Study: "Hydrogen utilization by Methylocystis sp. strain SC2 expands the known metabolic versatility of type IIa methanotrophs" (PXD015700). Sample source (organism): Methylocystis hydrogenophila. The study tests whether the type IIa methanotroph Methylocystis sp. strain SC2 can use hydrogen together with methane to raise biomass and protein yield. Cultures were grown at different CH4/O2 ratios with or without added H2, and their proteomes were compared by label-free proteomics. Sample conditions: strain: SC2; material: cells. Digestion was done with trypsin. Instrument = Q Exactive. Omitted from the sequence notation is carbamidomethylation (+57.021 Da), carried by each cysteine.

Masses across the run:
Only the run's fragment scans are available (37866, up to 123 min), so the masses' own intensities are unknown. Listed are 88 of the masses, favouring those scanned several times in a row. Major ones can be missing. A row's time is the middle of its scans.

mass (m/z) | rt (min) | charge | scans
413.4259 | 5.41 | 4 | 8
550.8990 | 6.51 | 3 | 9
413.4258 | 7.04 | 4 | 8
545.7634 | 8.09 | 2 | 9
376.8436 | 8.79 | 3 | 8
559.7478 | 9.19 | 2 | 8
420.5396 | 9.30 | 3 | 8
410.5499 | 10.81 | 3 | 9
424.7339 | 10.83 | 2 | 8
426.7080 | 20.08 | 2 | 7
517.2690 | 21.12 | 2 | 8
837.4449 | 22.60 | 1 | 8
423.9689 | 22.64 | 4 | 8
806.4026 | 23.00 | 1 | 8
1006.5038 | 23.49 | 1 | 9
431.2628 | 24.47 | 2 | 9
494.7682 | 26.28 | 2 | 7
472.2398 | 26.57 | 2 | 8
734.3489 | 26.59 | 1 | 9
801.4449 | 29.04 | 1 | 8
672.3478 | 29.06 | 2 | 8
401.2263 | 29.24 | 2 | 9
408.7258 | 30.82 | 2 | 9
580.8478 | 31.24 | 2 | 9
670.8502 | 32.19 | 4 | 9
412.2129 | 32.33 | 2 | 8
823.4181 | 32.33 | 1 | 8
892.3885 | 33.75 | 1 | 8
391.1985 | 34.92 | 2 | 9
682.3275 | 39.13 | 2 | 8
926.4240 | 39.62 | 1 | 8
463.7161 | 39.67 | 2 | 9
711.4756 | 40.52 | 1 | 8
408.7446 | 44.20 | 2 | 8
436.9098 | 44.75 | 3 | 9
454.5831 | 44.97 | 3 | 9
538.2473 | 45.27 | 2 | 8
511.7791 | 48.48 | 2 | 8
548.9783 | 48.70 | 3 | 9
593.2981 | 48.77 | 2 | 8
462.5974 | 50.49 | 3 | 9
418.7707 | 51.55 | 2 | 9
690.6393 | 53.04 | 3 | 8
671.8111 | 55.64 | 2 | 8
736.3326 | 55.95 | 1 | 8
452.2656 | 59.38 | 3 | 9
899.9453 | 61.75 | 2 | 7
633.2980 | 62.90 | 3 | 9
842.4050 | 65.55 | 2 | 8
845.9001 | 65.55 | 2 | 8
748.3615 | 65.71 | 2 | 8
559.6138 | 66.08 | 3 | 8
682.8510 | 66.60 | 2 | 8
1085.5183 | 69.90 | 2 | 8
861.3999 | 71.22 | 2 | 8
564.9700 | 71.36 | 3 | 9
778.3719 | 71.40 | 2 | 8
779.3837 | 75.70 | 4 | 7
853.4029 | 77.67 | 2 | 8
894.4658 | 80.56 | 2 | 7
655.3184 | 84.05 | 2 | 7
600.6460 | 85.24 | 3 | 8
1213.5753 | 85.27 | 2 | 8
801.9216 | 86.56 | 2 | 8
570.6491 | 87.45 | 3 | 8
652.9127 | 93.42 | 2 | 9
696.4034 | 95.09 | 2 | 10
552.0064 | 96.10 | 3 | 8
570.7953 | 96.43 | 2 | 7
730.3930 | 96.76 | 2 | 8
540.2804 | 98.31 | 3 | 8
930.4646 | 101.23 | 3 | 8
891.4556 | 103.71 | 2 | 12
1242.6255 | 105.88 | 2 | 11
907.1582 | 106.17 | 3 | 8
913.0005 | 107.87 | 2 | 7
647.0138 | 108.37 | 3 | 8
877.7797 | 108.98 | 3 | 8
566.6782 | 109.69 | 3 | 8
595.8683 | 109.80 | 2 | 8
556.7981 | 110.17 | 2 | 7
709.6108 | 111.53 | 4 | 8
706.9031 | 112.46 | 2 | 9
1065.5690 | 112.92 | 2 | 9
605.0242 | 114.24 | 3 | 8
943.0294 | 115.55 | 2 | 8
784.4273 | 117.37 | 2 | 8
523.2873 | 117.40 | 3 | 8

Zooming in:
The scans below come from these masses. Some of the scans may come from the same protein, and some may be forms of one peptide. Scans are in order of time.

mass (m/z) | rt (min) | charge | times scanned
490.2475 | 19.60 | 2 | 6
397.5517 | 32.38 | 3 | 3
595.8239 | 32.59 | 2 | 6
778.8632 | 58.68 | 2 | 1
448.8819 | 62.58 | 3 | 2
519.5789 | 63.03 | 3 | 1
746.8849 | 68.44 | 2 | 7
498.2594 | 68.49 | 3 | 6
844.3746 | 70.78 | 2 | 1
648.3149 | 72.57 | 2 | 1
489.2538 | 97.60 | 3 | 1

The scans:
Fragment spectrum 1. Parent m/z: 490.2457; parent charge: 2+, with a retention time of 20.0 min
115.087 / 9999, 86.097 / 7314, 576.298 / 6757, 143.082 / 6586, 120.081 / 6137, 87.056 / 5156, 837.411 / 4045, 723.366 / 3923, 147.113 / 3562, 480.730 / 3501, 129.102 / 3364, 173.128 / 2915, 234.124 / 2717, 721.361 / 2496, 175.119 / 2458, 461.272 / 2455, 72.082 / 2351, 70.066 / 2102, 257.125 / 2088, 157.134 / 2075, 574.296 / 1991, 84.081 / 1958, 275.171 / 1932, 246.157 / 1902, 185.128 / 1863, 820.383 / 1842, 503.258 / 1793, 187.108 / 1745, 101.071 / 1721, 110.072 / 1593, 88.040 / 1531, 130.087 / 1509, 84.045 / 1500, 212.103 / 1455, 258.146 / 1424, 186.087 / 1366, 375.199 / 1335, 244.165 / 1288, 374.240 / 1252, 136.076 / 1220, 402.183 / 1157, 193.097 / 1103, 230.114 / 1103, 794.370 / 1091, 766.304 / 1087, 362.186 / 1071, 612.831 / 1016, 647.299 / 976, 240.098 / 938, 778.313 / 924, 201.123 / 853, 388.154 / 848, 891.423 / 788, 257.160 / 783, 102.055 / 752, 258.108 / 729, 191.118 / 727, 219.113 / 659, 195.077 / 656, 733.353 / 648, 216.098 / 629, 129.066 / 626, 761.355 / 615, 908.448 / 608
Ranked matches:
#1 AANFDSVQK (very strong)
Protein: Phasin family protein (F7D13_00735, A0ABX6EFE8, Methylocystis rosea)
Marked peaks: immonium V at 72.082, immonium Q-NH3 at 84.045, immonium K-NH3 at 84.081, immonium N at 87.056, immonium D at 88.040, immonium Q at 101.071, a2 at 115.087, immonium F at 120.081, y1-H2O at 129.102, y1-NH3 at 130.087, b2 at 143.082, y1 at 147.113, internal AN at 186.087, internal SV at 187.108, b3-NH3 at 240.098, b3 at 257.125, y2-H2O at 257.160, y2-NH3 at 258.146, y2 at 275.171, y6^2 at 362.186, y3 at 374.240, y4 at 461.272, y5 at 576.298, y6 at 723.366, y7-NH3 at 820.383, y7 at 837.411, y8-NH3 at 891.423, y8 at 908.448

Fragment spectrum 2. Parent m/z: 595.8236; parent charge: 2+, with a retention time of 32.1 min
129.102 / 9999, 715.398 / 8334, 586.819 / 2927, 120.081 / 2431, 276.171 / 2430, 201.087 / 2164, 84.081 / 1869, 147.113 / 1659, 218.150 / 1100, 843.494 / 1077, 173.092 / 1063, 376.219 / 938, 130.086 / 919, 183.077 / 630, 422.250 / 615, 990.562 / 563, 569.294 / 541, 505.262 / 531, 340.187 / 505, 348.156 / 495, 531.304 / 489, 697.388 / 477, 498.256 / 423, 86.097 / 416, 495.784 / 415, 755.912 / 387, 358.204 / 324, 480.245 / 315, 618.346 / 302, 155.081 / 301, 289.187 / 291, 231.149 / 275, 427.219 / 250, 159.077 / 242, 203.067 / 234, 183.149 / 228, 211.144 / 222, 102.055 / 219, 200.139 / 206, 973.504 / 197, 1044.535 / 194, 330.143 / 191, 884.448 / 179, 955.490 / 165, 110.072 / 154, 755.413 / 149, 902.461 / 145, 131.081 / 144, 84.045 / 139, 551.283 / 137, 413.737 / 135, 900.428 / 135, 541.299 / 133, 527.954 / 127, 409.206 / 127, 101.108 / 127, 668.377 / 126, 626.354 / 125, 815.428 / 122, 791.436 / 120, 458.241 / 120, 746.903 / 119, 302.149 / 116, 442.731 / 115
Ranked matches:
#1 EAFKPIESAAK (very strong)
Protein: Phasin family protein (F7D13_00735, A0ABX6EFE8, Methylocystis rosea)
Marked peaks: immonium E-H2O at 84.045, immonium K-NH3 at 84.081, immonium L/I at 86.097, immonium K at 101.108, a1 at 102.055, immonium F at 120.081, y1-H2O at 129.102, y1-NH3 at 130.086, internal SA-CO at 131.081, y1 at 147.113, internal SA at 159.077, a2 at 173.092, b2-H2O at 183.077, internal PI-CO at 183.149, y2-H2O at 200.139, b2 at 201.087, internal PI at 211.144, y2 at 218.150, internal FK at 276.171, y3 at 289.187, b3-H2O at 330.143, internal PIE at 340.187, b3 at 348.156, y7^2 at 358.204, y4 at 376.219, y8-NH3^2 at 413.737, y8^2 at 422.250, internal PIES at 427.219, b8-H2O^2 at 442.731, b4-H2O at 458.241, y9^2 at 495.784, internal PIESA at 498.256, y5 at 505.262, y10^2 at 531.304, internal PIESAA at 569.294, precursor-H2O^2 at 586.819, y6 at 618.346, b6-H2O at 668.377, y7-H2O at 697.388, y7 at 715.398, b7 at 815.428, y8 at 843.494, b8-H2O at 884.448, b8 at 902.461, b9-H2O at 955.490, b9 at 973.504, y9 at 990.562, b10 at 1044.535

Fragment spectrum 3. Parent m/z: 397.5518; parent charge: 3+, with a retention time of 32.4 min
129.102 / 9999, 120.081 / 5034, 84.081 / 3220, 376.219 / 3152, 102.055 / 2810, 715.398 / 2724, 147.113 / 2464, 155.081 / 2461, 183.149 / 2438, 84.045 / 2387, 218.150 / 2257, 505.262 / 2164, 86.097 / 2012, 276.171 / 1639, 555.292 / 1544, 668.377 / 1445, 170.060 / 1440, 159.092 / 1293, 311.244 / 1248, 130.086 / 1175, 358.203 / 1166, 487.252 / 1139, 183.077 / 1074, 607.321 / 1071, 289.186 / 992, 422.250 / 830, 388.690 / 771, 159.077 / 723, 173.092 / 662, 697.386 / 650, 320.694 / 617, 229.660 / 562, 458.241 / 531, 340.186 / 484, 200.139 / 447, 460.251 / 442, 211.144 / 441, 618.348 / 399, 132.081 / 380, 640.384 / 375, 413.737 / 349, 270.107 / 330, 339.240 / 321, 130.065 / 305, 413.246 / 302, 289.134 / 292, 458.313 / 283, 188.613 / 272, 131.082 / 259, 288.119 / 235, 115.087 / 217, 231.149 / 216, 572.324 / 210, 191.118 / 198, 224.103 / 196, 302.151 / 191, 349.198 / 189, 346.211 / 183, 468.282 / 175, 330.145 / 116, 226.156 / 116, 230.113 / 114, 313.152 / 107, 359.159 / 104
Same neutral mass as scan 2, in a different charge state and at about the same time. The peaks in common include that scan's y2, y3, y4, y5, y6, y7, y7^2 and y8^2.
Ranked matches:
#1 EAFKPIESAAK (very strong)
Protein: Phasin family protein (F7D13_00735, A0ABX6EFE8, Methylocystis rosea)
Marked peaks: immonium E-H2O at 84.045, immonium K-NH3 at 84.081, immonium L/I at 86.097, a1 at 102.055, immonium F at 120.081, y1-H2O at 129.102, y1-NH3 at 130.086, internal SA-CO at 131.082, y1 at 147.113, internal SA at 159.077, a2 at 173.092, b2-H2O at 183.077, internal PI-CO at 183.149, y4^2 at 188.613, y2-H2O at 200.139, internal PI at 211.144, y2 at 218.150, internal KP at 226.156, b4-NH3^2 at 230.113, internal ESA-H2O at 270.107, internal FK at 276.171, internal ESA at 288.119, y3 at 289.186, b3-H2O at 330.145, internal KPI at 339.240, internal PIE at 340.186, y7-H2O^2 at 349.198, y7^2 at 358.203, internal ESAA at 359.159, y4 at 376.219, y8-H2O^2 at 413.246, y8-NH3^2 at 413.737, y8^2 at 422.250, b4-H2O at 458.241, internal KPIE at 468.282, b9^2 at 487.252, y5 at 505.262, b5-H2O at 555.292, y6 at 618.348, b6-H2O at 668.377, y7-H2O at 697.386, y7 at 715.398

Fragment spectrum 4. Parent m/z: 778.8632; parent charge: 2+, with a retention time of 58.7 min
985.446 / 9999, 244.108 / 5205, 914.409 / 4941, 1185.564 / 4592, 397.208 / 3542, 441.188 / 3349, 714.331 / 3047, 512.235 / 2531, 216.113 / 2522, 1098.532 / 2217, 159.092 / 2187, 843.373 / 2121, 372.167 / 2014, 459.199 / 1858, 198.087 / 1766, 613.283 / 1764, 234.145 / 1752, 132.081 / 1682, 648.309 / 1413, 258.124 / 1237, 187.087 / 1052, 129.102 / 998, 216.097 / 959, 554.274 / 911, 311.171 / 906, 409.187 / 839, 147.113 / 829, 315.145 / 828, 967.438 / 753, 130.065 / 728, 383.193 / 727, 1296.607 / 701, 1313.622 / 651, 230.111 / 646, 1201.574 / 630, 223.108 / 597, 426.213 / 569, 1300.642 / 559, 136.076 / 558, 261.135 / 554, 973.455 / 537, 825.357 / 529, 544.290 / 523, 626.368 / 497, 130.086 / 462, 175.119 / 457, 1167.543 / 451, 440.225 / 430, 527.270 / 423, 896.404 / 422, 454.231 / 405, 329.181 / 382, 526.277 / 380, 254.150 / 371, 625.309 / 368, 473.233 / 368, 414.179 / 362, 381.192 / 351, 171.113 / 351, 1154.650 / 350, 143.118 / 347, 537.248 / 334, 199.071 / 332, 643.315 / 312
Ranked matches:
#1 GWQSIAAETTDYSK (very strong)
Protein: Phasin family protein (F7D13_00735, A0ABX6EFE8, Methylocystis rosea)
Marked peaks: y1-H2O at 129.102, y1-NH3 at 130.086, immonium Y at 136.076, y1 at 147.113, immonium W at 159.092, internal QS-H2O at 198.087, internal QS at 216.097, a2 at 216.113, y2 at 234.145, b2 at 244.108, internal QSI-H2O at 311.171, internal WQ at 315.145, internal QSI at 329.181, b3 at 372.167, y3 at 397.208, b4-H2O at 441.188, b4 at 459.199, y4 at 512.235, b5-H2O at 554.274, y5 at 613.283, b6-H2O at 625.309, b6 at 643.315, y12-H2O^2 at 648.309, y6 at 714.331, y7-H2O at 825.357, y7 at 843.373, y8-H2O at 896.404, y8 at 914.409, y9-H2O at 967.438, y9 at 985.446, y10 at 1098.532, y11-H2O at 1167.543, y11 at 1185.564, y12-NH3 at 1296.607, y12 at 1313.622

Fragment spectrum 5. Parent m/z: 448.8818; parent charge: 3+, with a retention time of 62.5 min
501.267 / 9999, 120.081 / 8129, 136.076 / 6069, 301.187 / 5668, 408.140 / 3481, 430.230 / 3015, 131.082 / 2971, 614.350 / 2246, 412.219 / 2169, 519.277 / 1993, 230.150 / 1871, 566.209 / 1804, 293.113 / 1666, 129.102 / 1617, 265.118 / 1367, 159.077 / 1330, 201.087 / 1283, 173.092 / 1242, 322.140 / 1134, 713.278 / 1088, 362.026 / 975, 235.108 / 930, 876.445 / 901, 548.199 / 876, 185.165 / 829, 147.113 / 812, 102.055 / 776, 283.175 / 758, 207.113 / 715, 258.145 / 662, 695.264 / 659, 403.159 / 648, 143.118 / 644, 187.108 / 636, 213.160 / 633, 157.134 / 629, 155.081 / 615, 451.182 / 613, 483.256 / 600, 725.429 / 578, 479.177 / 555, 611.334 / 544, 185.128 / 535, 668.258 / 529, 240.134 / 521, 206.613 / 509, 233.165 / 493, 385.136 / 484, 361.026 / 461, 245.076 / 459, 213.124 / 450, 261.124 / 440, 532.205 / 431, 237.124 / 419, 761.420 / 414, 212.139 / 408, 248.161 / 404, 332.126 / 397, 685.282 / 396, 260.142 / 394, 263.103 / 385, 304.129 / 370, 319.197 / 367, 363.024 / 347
Ranked matches:
#1 TAYEDFVAEATK (moderate)
Protein: a variant or close relative of Phasin family protein (F7D13_00735, A0ABX6EFE8, Methylocystis rosea), if the peptide is right
Marked peaks: immonium E at 102.055, immonium F at 120.081, y1-H2O at 129.102, immonium Y at 136.076, y1 at 147.113, b2-H2O at 155.081, b2 at 173.092, internal AE at 201.087, internal AY-CO at 207.113, y2-H2O at 230.150, internal AY at 235.108, internal ED at 245.076, y2 at 248.161, y5^2 at 260.142, internal DF at 263.103, internal YE-CO at 265.118, internal YE at 293.113, y3-H2O at 301.187, y3 at 319.197, internal YED at 408.140, y4-H2O at 430.230, internal AYED at 479.177, y5-H2O at 501.267, y5 at 519.277

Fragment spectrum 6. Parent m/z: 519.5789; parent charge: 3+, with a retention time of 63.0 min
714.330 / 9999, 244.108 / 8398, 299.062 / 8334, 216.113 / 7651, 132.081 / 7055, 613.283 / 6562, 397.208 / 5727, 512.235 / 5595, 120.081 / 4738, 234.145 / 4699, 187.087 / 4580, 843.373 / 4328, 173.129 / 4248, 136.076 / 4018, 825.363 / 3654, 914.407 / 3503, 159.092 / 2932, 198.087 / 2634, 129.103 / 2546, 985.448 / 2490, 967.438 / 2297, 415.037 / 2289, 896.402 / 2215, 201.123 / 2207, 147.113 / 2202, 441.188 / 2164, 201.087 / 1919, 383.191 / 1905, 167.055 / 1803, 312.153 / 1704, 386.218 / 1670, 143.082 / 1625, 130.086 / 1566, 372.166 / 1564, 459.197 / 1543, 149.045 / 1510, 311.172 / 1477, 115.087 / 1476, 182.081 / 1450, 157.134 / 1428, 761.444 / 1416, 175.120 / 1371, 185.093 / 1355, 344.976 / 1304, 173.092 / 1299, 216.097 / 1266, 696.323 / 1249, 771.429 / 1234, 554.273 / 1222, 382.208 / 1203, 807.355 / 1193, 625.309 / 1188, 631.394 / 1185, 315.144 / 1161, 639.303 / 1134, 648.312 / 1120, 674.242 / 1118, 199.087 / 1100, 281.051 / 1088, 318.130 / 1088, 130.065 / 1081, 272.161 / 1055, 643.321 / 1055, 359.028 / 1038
Same neutral mass as scan 4, at another charge, but 4 min later. Recurring here: scan 4's y2, y3, y4, y5, y6, y7, y8 and y9.
Ranked matches:
#1 GWQSIAAETTDYSK (very strong)
Protein: Phasin family protein (F7D13_00735, A0ABX6EFE8, Methylocystis rosea)
Marked peaks: internal AA-CO at 115.087, y1-H2O at 129.103, y1-NH3 at 130.086, immonium Y at 136.076, internal AA at 143.082, y1 at 147.113, immonium W at 159.092, internal AE-CO at 173.092, internal SI-CO at 173.129, internal QS-H2O at 198.087, internal AE at 201.087, internal SI at 201.123, internal QS at 216.097, a2 at 216.113, y2 at 234.145, b2 at 244.108, internal SIA at 272.161, internal WQ at 315.144, internal TTD at 318.130, b3 at 372.166, y3 at 397.208, b4-H2O at 441.188, b4 at 459.197, y4 at 512.235, b5-H2O at 554.273, y5 at 613.283, b6-H2O at 625.309, b6 at 643.321, y12-H2O^2 at 648.312, y6-H2O at 696.323, y6 at 714.330, y7-H2O at 825.363, y7 at 843.373, y8-H2O at 896.402, y8 at 914.407, y9-H2O at 967.438, y9 at 985.448

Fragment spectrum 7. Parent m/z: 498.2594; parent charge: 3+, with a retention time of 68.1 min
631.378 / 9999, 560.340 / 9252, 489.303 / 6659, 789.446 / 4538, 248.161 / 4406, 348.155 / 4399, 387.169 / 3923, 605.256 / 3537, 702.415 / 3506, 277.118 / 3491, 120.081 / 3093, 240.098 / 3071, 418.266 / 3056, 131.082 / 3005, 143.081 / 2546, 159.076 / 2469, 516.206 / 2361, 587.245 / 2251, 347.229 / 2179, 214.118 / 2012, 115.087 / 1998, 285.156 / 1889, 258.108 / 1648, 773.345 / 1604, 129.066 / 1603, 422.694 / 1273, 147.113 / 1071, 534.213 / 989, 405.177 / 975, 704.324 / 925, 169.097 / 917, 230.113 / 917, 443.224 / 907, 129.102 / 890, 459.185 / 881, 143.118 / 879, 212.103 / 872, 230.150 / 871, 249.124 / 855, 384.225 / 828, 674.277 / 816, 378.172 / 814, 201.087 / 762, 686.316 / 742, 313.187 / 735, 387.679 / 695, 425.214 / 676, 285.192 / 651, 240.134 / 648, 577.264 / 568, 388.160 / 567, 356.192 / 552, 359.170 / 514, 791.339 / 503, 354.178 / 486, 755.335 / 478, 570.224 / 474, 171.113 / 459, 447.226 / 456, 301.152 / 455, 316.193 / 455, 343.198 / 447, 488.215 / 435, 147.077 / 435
Ranked matches:
#1 EQFEAVSAAAAAVTK (very strong)
Protein: Phasin family protein (F7D13_00735, A0ABX6EFE8, Methylocystis rosea)
Marked peaks: internal AA-CO at 115.087, immonium F at 120.081, y1-H2O at 129.102, internal SA-CO at 131.082, internal AA at 143.081, internal AV-CO at 143.118, y1 at 147.113, internal SA at 159.076, internal AV at 171.113, internal EA at 201.087, internal AAA at 214.118, a2 at 230.113, y2-H2O at 230.150, b2-H2O at 240.098, y2 at 248.161, internal FE-CO at 249.124, b2 at 258.108, internal FE at 277.118, internal AAAA at 285.156, internal SAAA at 301.152, internal AAAV at 313.187, y7^2 at 316.193, y8-NH3^2 at 343.198, y3 at 347.229, internal FEA at 348.155, b3-H2O at 387.169, b3 at 405.177, y4 at 418.266, internal FEAV at 447.226, y5 at 489.303, b4-H2O at 516.206, y6 at 560.340, a5 at 577.264, b5-H2O at 587.245, b5 at 605.256, y7 at 631.378, b6-H2O at 686.316, y8 at 702.415, b6 at 704.324, b7-H2O at 773.345, y9 at 789.446

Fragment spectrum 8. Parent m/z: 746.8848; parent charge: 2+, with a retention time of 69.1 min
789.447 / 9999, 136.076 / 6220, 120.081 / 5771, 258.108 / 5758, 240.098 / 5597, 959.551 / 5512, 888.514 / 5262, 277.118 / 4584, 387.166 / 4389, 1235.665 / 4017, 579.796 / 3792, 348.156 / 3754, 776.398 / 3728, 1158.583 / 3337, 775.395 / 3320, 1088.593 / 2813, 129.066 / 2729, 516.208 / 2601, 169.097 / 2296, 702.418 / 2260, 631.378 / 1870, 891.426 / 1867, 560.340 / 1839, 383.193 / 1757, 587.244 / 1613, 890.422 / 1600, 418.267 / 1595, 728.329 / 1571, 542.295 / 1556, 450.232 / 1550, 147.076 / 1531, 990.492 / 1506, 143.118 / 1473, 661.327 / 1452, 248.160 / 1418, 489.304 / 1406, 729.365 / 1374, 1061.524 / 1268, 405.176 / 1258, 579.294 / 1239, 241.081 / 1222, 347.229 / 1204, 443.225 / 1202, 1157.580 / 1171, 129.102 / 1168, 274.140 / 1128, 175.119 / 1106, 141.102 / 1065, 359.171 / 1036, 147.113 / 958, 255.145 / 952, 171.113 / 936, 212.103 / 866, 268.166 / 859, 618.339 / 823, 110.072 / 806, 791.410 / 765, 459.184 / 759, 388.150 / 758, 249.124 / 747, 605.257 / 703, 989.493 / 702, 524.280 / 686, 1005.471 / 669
The same neutral mass as scan 7, at another charge. The peaks in common include that scan's y2, y3, y4, y5, y6, y7, y8 and y9.
Ranked matches:
#1 EQFEAVSAAAAAVTK (very strong)
Protein: Phasin family protein (F7D13_00735, A0ABX6EFE8, Methylocystis rosea)
Marked peaks: immonium F at 120.081, y1-H2O at 129.102, internal AV-CO at 143.118, y1 at 147.113, internal AV at 171.113, b2-H2O at 240.098, b2-NH3 at 241.081, y2 at 248.160, internal FE-CO at 249.124, b2 at 258.108, internal FE at 277.118, y3 at 347.229, internal FEA at 348.156, b3-H2O at 387.166, b3-NH3 at 388.150, b3 at 405.176, y4 at 418.267, y5 at 489.304, b4-H2O at 516.208, y6 at 560.340, b5-H2O at 587.244, b5 at 605.257, y13^2 at 618.339, y7 at 631.378, y8 at 702.418, y9 at 789.447, y10 at 888.514, y11 at 959.551, y12 at 1088.593, y13 at 1235.665

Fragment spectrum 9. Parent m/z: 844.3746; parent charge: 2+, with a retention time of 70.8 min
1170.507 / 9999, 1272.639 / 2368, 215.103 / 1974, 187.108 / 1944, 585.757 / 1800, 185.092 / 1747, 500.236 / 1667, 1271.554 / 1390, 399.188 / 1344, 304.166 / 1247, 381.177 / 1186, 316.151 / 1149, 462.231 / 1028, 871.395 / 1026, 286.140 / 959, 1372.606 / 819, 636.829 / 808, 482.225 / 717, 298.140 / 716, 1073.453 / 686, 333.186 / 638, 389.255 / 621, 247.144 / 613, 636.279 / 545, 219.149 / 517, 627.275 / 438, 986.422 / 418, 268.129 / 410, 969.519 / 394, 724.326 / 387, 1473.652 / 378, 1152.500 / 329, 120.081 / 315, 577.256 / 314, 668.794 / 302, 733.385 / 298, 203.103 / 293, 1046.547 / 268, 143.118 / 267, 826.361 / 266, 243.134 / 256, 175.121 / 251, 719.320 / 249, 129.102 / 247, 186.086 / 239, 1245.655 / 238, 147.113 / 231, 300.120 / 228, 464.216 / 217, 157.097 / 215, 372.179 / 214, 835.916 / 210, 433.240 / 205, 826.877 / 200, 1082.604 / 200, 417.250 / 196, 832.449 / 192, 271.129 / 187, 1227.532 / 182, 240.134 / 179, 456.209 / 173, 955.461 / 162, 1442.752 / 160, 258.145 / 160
Ranked matches:
#1 DVTTTPSDFFDEGTR (very strong)
Protein: Outer membrane assembly lipoprotein YfiO (EHO51_12180, A0A3G8M7Z8, Methylocystis rosea)
Marked peaks: immonium F at 120.081, internal PS-CO at 157.097, y1 at 175.121, internal PS at 185.092, a2 at 187.108, internal TT at 203.103, b2 at 215.103, internal TPS-H2O at 268.129, internal TPS at 286.140, b3-H2O at 298.140, internal PSD at 300.120, b3 at 316.151, y3 at 333.186, b4-H2O at 399.188, y4 at 462.231, b5-H2O at 500.236, y5 at 577.256, y10^2 at 585.757, y11-H2O^2 at 627.275, y11^2 at 636.279, y6 at 724.326, y7 at 871.395, y8 at 986.422, y9 at 1073.453, y10-H2O at 1152.500, y10 at 1170.507, y11 at 1271.554, y12 at 1372.606, y13 at 1473.652

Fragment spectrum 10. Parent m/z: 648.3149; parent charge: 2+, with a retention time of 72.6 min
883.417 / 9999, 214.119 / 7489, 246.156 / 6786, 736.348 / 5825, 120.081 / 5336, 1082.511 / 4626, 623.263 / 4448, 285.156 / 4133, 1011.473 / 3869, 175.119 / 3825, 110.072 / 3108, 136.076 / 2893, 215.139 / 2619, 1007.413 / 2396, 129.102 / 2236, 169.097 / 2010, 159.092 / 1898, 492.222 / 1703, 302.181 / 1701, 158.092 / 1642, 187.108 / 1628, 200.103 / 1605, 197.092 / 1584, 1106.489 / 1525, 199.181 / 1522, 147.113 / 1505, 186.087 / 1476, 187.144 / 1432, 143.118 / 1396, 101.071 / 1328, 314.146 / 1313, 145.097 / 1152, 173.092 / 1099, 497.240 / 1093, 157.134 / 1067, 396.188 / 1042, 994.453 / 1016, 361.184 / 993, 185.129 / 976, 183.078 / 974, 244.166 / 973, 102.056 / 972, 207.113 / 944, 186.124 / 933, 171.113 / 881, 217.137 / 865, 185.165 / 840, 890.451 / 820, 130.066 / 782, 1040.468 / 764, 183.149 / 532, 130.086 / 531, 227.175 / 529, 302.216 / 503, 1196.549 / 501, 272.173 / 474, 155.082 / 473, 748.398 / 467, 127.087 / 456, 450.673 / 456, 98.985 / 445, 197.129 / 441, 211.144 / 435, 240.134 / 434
Ranked matches:
#1 VNAQFLMMDAR (very strong)
Protein: Outer membrane assembly lipoprotein YfiO (EHO51_12180, A0A3G8M7Z8, Methylocystis rosea)
Marked peaks: immonium Q at 101.071, immonium F at 120.081, y1-NH3 at 158.092, y1 at 175.119, internal NA at 186.087, a2 at 186.124, b2-NH3 at 197.092, internal AQ at 200.103, b2 at 214.119, y2 at 246.156, b3 at 285.156, internal NAQ at 314.146, y3 at 361.184, b4-NH3 at 396.188, y4 at 492.222, y8-H2O^2 at 497.240, y5 at 623.263, y6 at 736.348, y7 at 883.417, y8-NH3 at 994.453, y8 at 1011.473, y9 at 1082.511, y10 at 1196.549

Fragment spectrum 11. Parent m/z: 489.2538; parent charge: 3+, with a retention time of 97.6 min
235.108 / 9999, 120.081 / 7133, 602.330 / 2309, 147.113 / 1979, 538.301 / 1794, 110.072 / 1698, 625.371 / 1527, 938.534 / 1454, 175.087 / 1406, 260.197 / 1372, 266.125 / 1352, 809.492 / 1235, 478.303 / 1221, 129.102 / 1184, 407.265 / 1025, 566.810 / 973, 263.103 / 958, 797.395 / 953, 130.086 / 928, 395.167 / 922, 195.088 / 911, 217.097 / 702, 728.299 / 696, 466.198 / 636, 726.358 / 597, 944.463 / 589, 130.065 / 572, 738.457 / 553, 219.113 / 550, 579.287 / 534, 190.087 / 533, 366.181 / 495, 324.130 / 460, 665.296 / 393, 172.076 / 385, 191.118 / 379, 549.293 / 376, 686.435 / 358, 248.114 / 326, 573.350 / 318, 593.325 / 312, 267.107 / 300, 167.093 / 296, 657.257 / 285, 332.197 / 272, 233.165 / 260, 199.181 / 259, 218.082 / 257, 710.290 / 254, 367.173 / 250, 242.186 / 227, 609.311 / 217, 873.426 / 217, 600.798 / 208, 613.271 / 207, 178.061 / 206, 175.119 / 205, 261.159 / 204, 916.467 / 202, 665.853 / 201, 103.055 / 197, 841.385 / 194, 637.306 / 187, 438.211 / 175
Ranked matches: unknown

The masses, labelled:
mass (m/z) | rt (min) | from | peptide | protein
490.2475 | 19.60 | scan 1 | AANFDSVQK | Phasin family protein (A0ABX6EFE8)
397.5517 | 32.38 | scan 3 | EAFKPIESAAK | Phasin family protein (A0ABX6EFE8)
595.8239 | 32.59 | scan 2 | EAFKPIESAAK | Phasin family protein (A0ABX6EFE8)
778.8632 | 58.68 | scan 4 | GWQSIAAETTDYSK | Phasin family protein (A0ABX6EFE8)
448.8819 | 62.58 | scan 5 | TAYEDFVAEATK (uncertain) | a variant or close relative of Phasin family protein (A0ABX6EFE8), if the peptide is right
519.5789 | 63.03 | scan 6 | GWQSIAAETTDYSK | Phasin family protein (A0ABX6EFE8)
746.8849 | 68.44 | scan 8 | EQFEAVSAAAAAVTK | Phasin family protein (A0ABX6EFE8)
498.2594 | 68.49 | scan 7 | EQFEAVSAAAAAVTK | Phasin family protein (A0ABX6EFE8)
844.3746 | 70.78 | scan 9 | DVTTTPSDFFDEGTR | Outer membrane assembly lipoprotein YfiO (A0A3G8M7Z8)
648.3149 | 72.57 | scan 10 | VNAQFLMMDAR | Outer membrane assembly lipoprotein YfiO (A0A3G8M7Z8)
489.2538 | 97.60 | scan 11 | unassigned | -

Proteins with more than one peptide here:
- Scans 1, 2, 3, 4, 6, 7 and 8: 4 peptides of Phasin family protein (F7D13_00735, A0ABX6EFE8, Methylocystis rosea). These scans cover residues 2-10, 14-42 and 96-106 of its 112 residues. Scan 5 may belong here too.
- Scans 9 and 10: 2 peptides of Outer membrane assembly lipoprotein YfiO (EHO51_12180, A0A3G8M7Z8, Methylocystis rosea). These scans cover residues 57-67 and 113-127 of its 709 residues.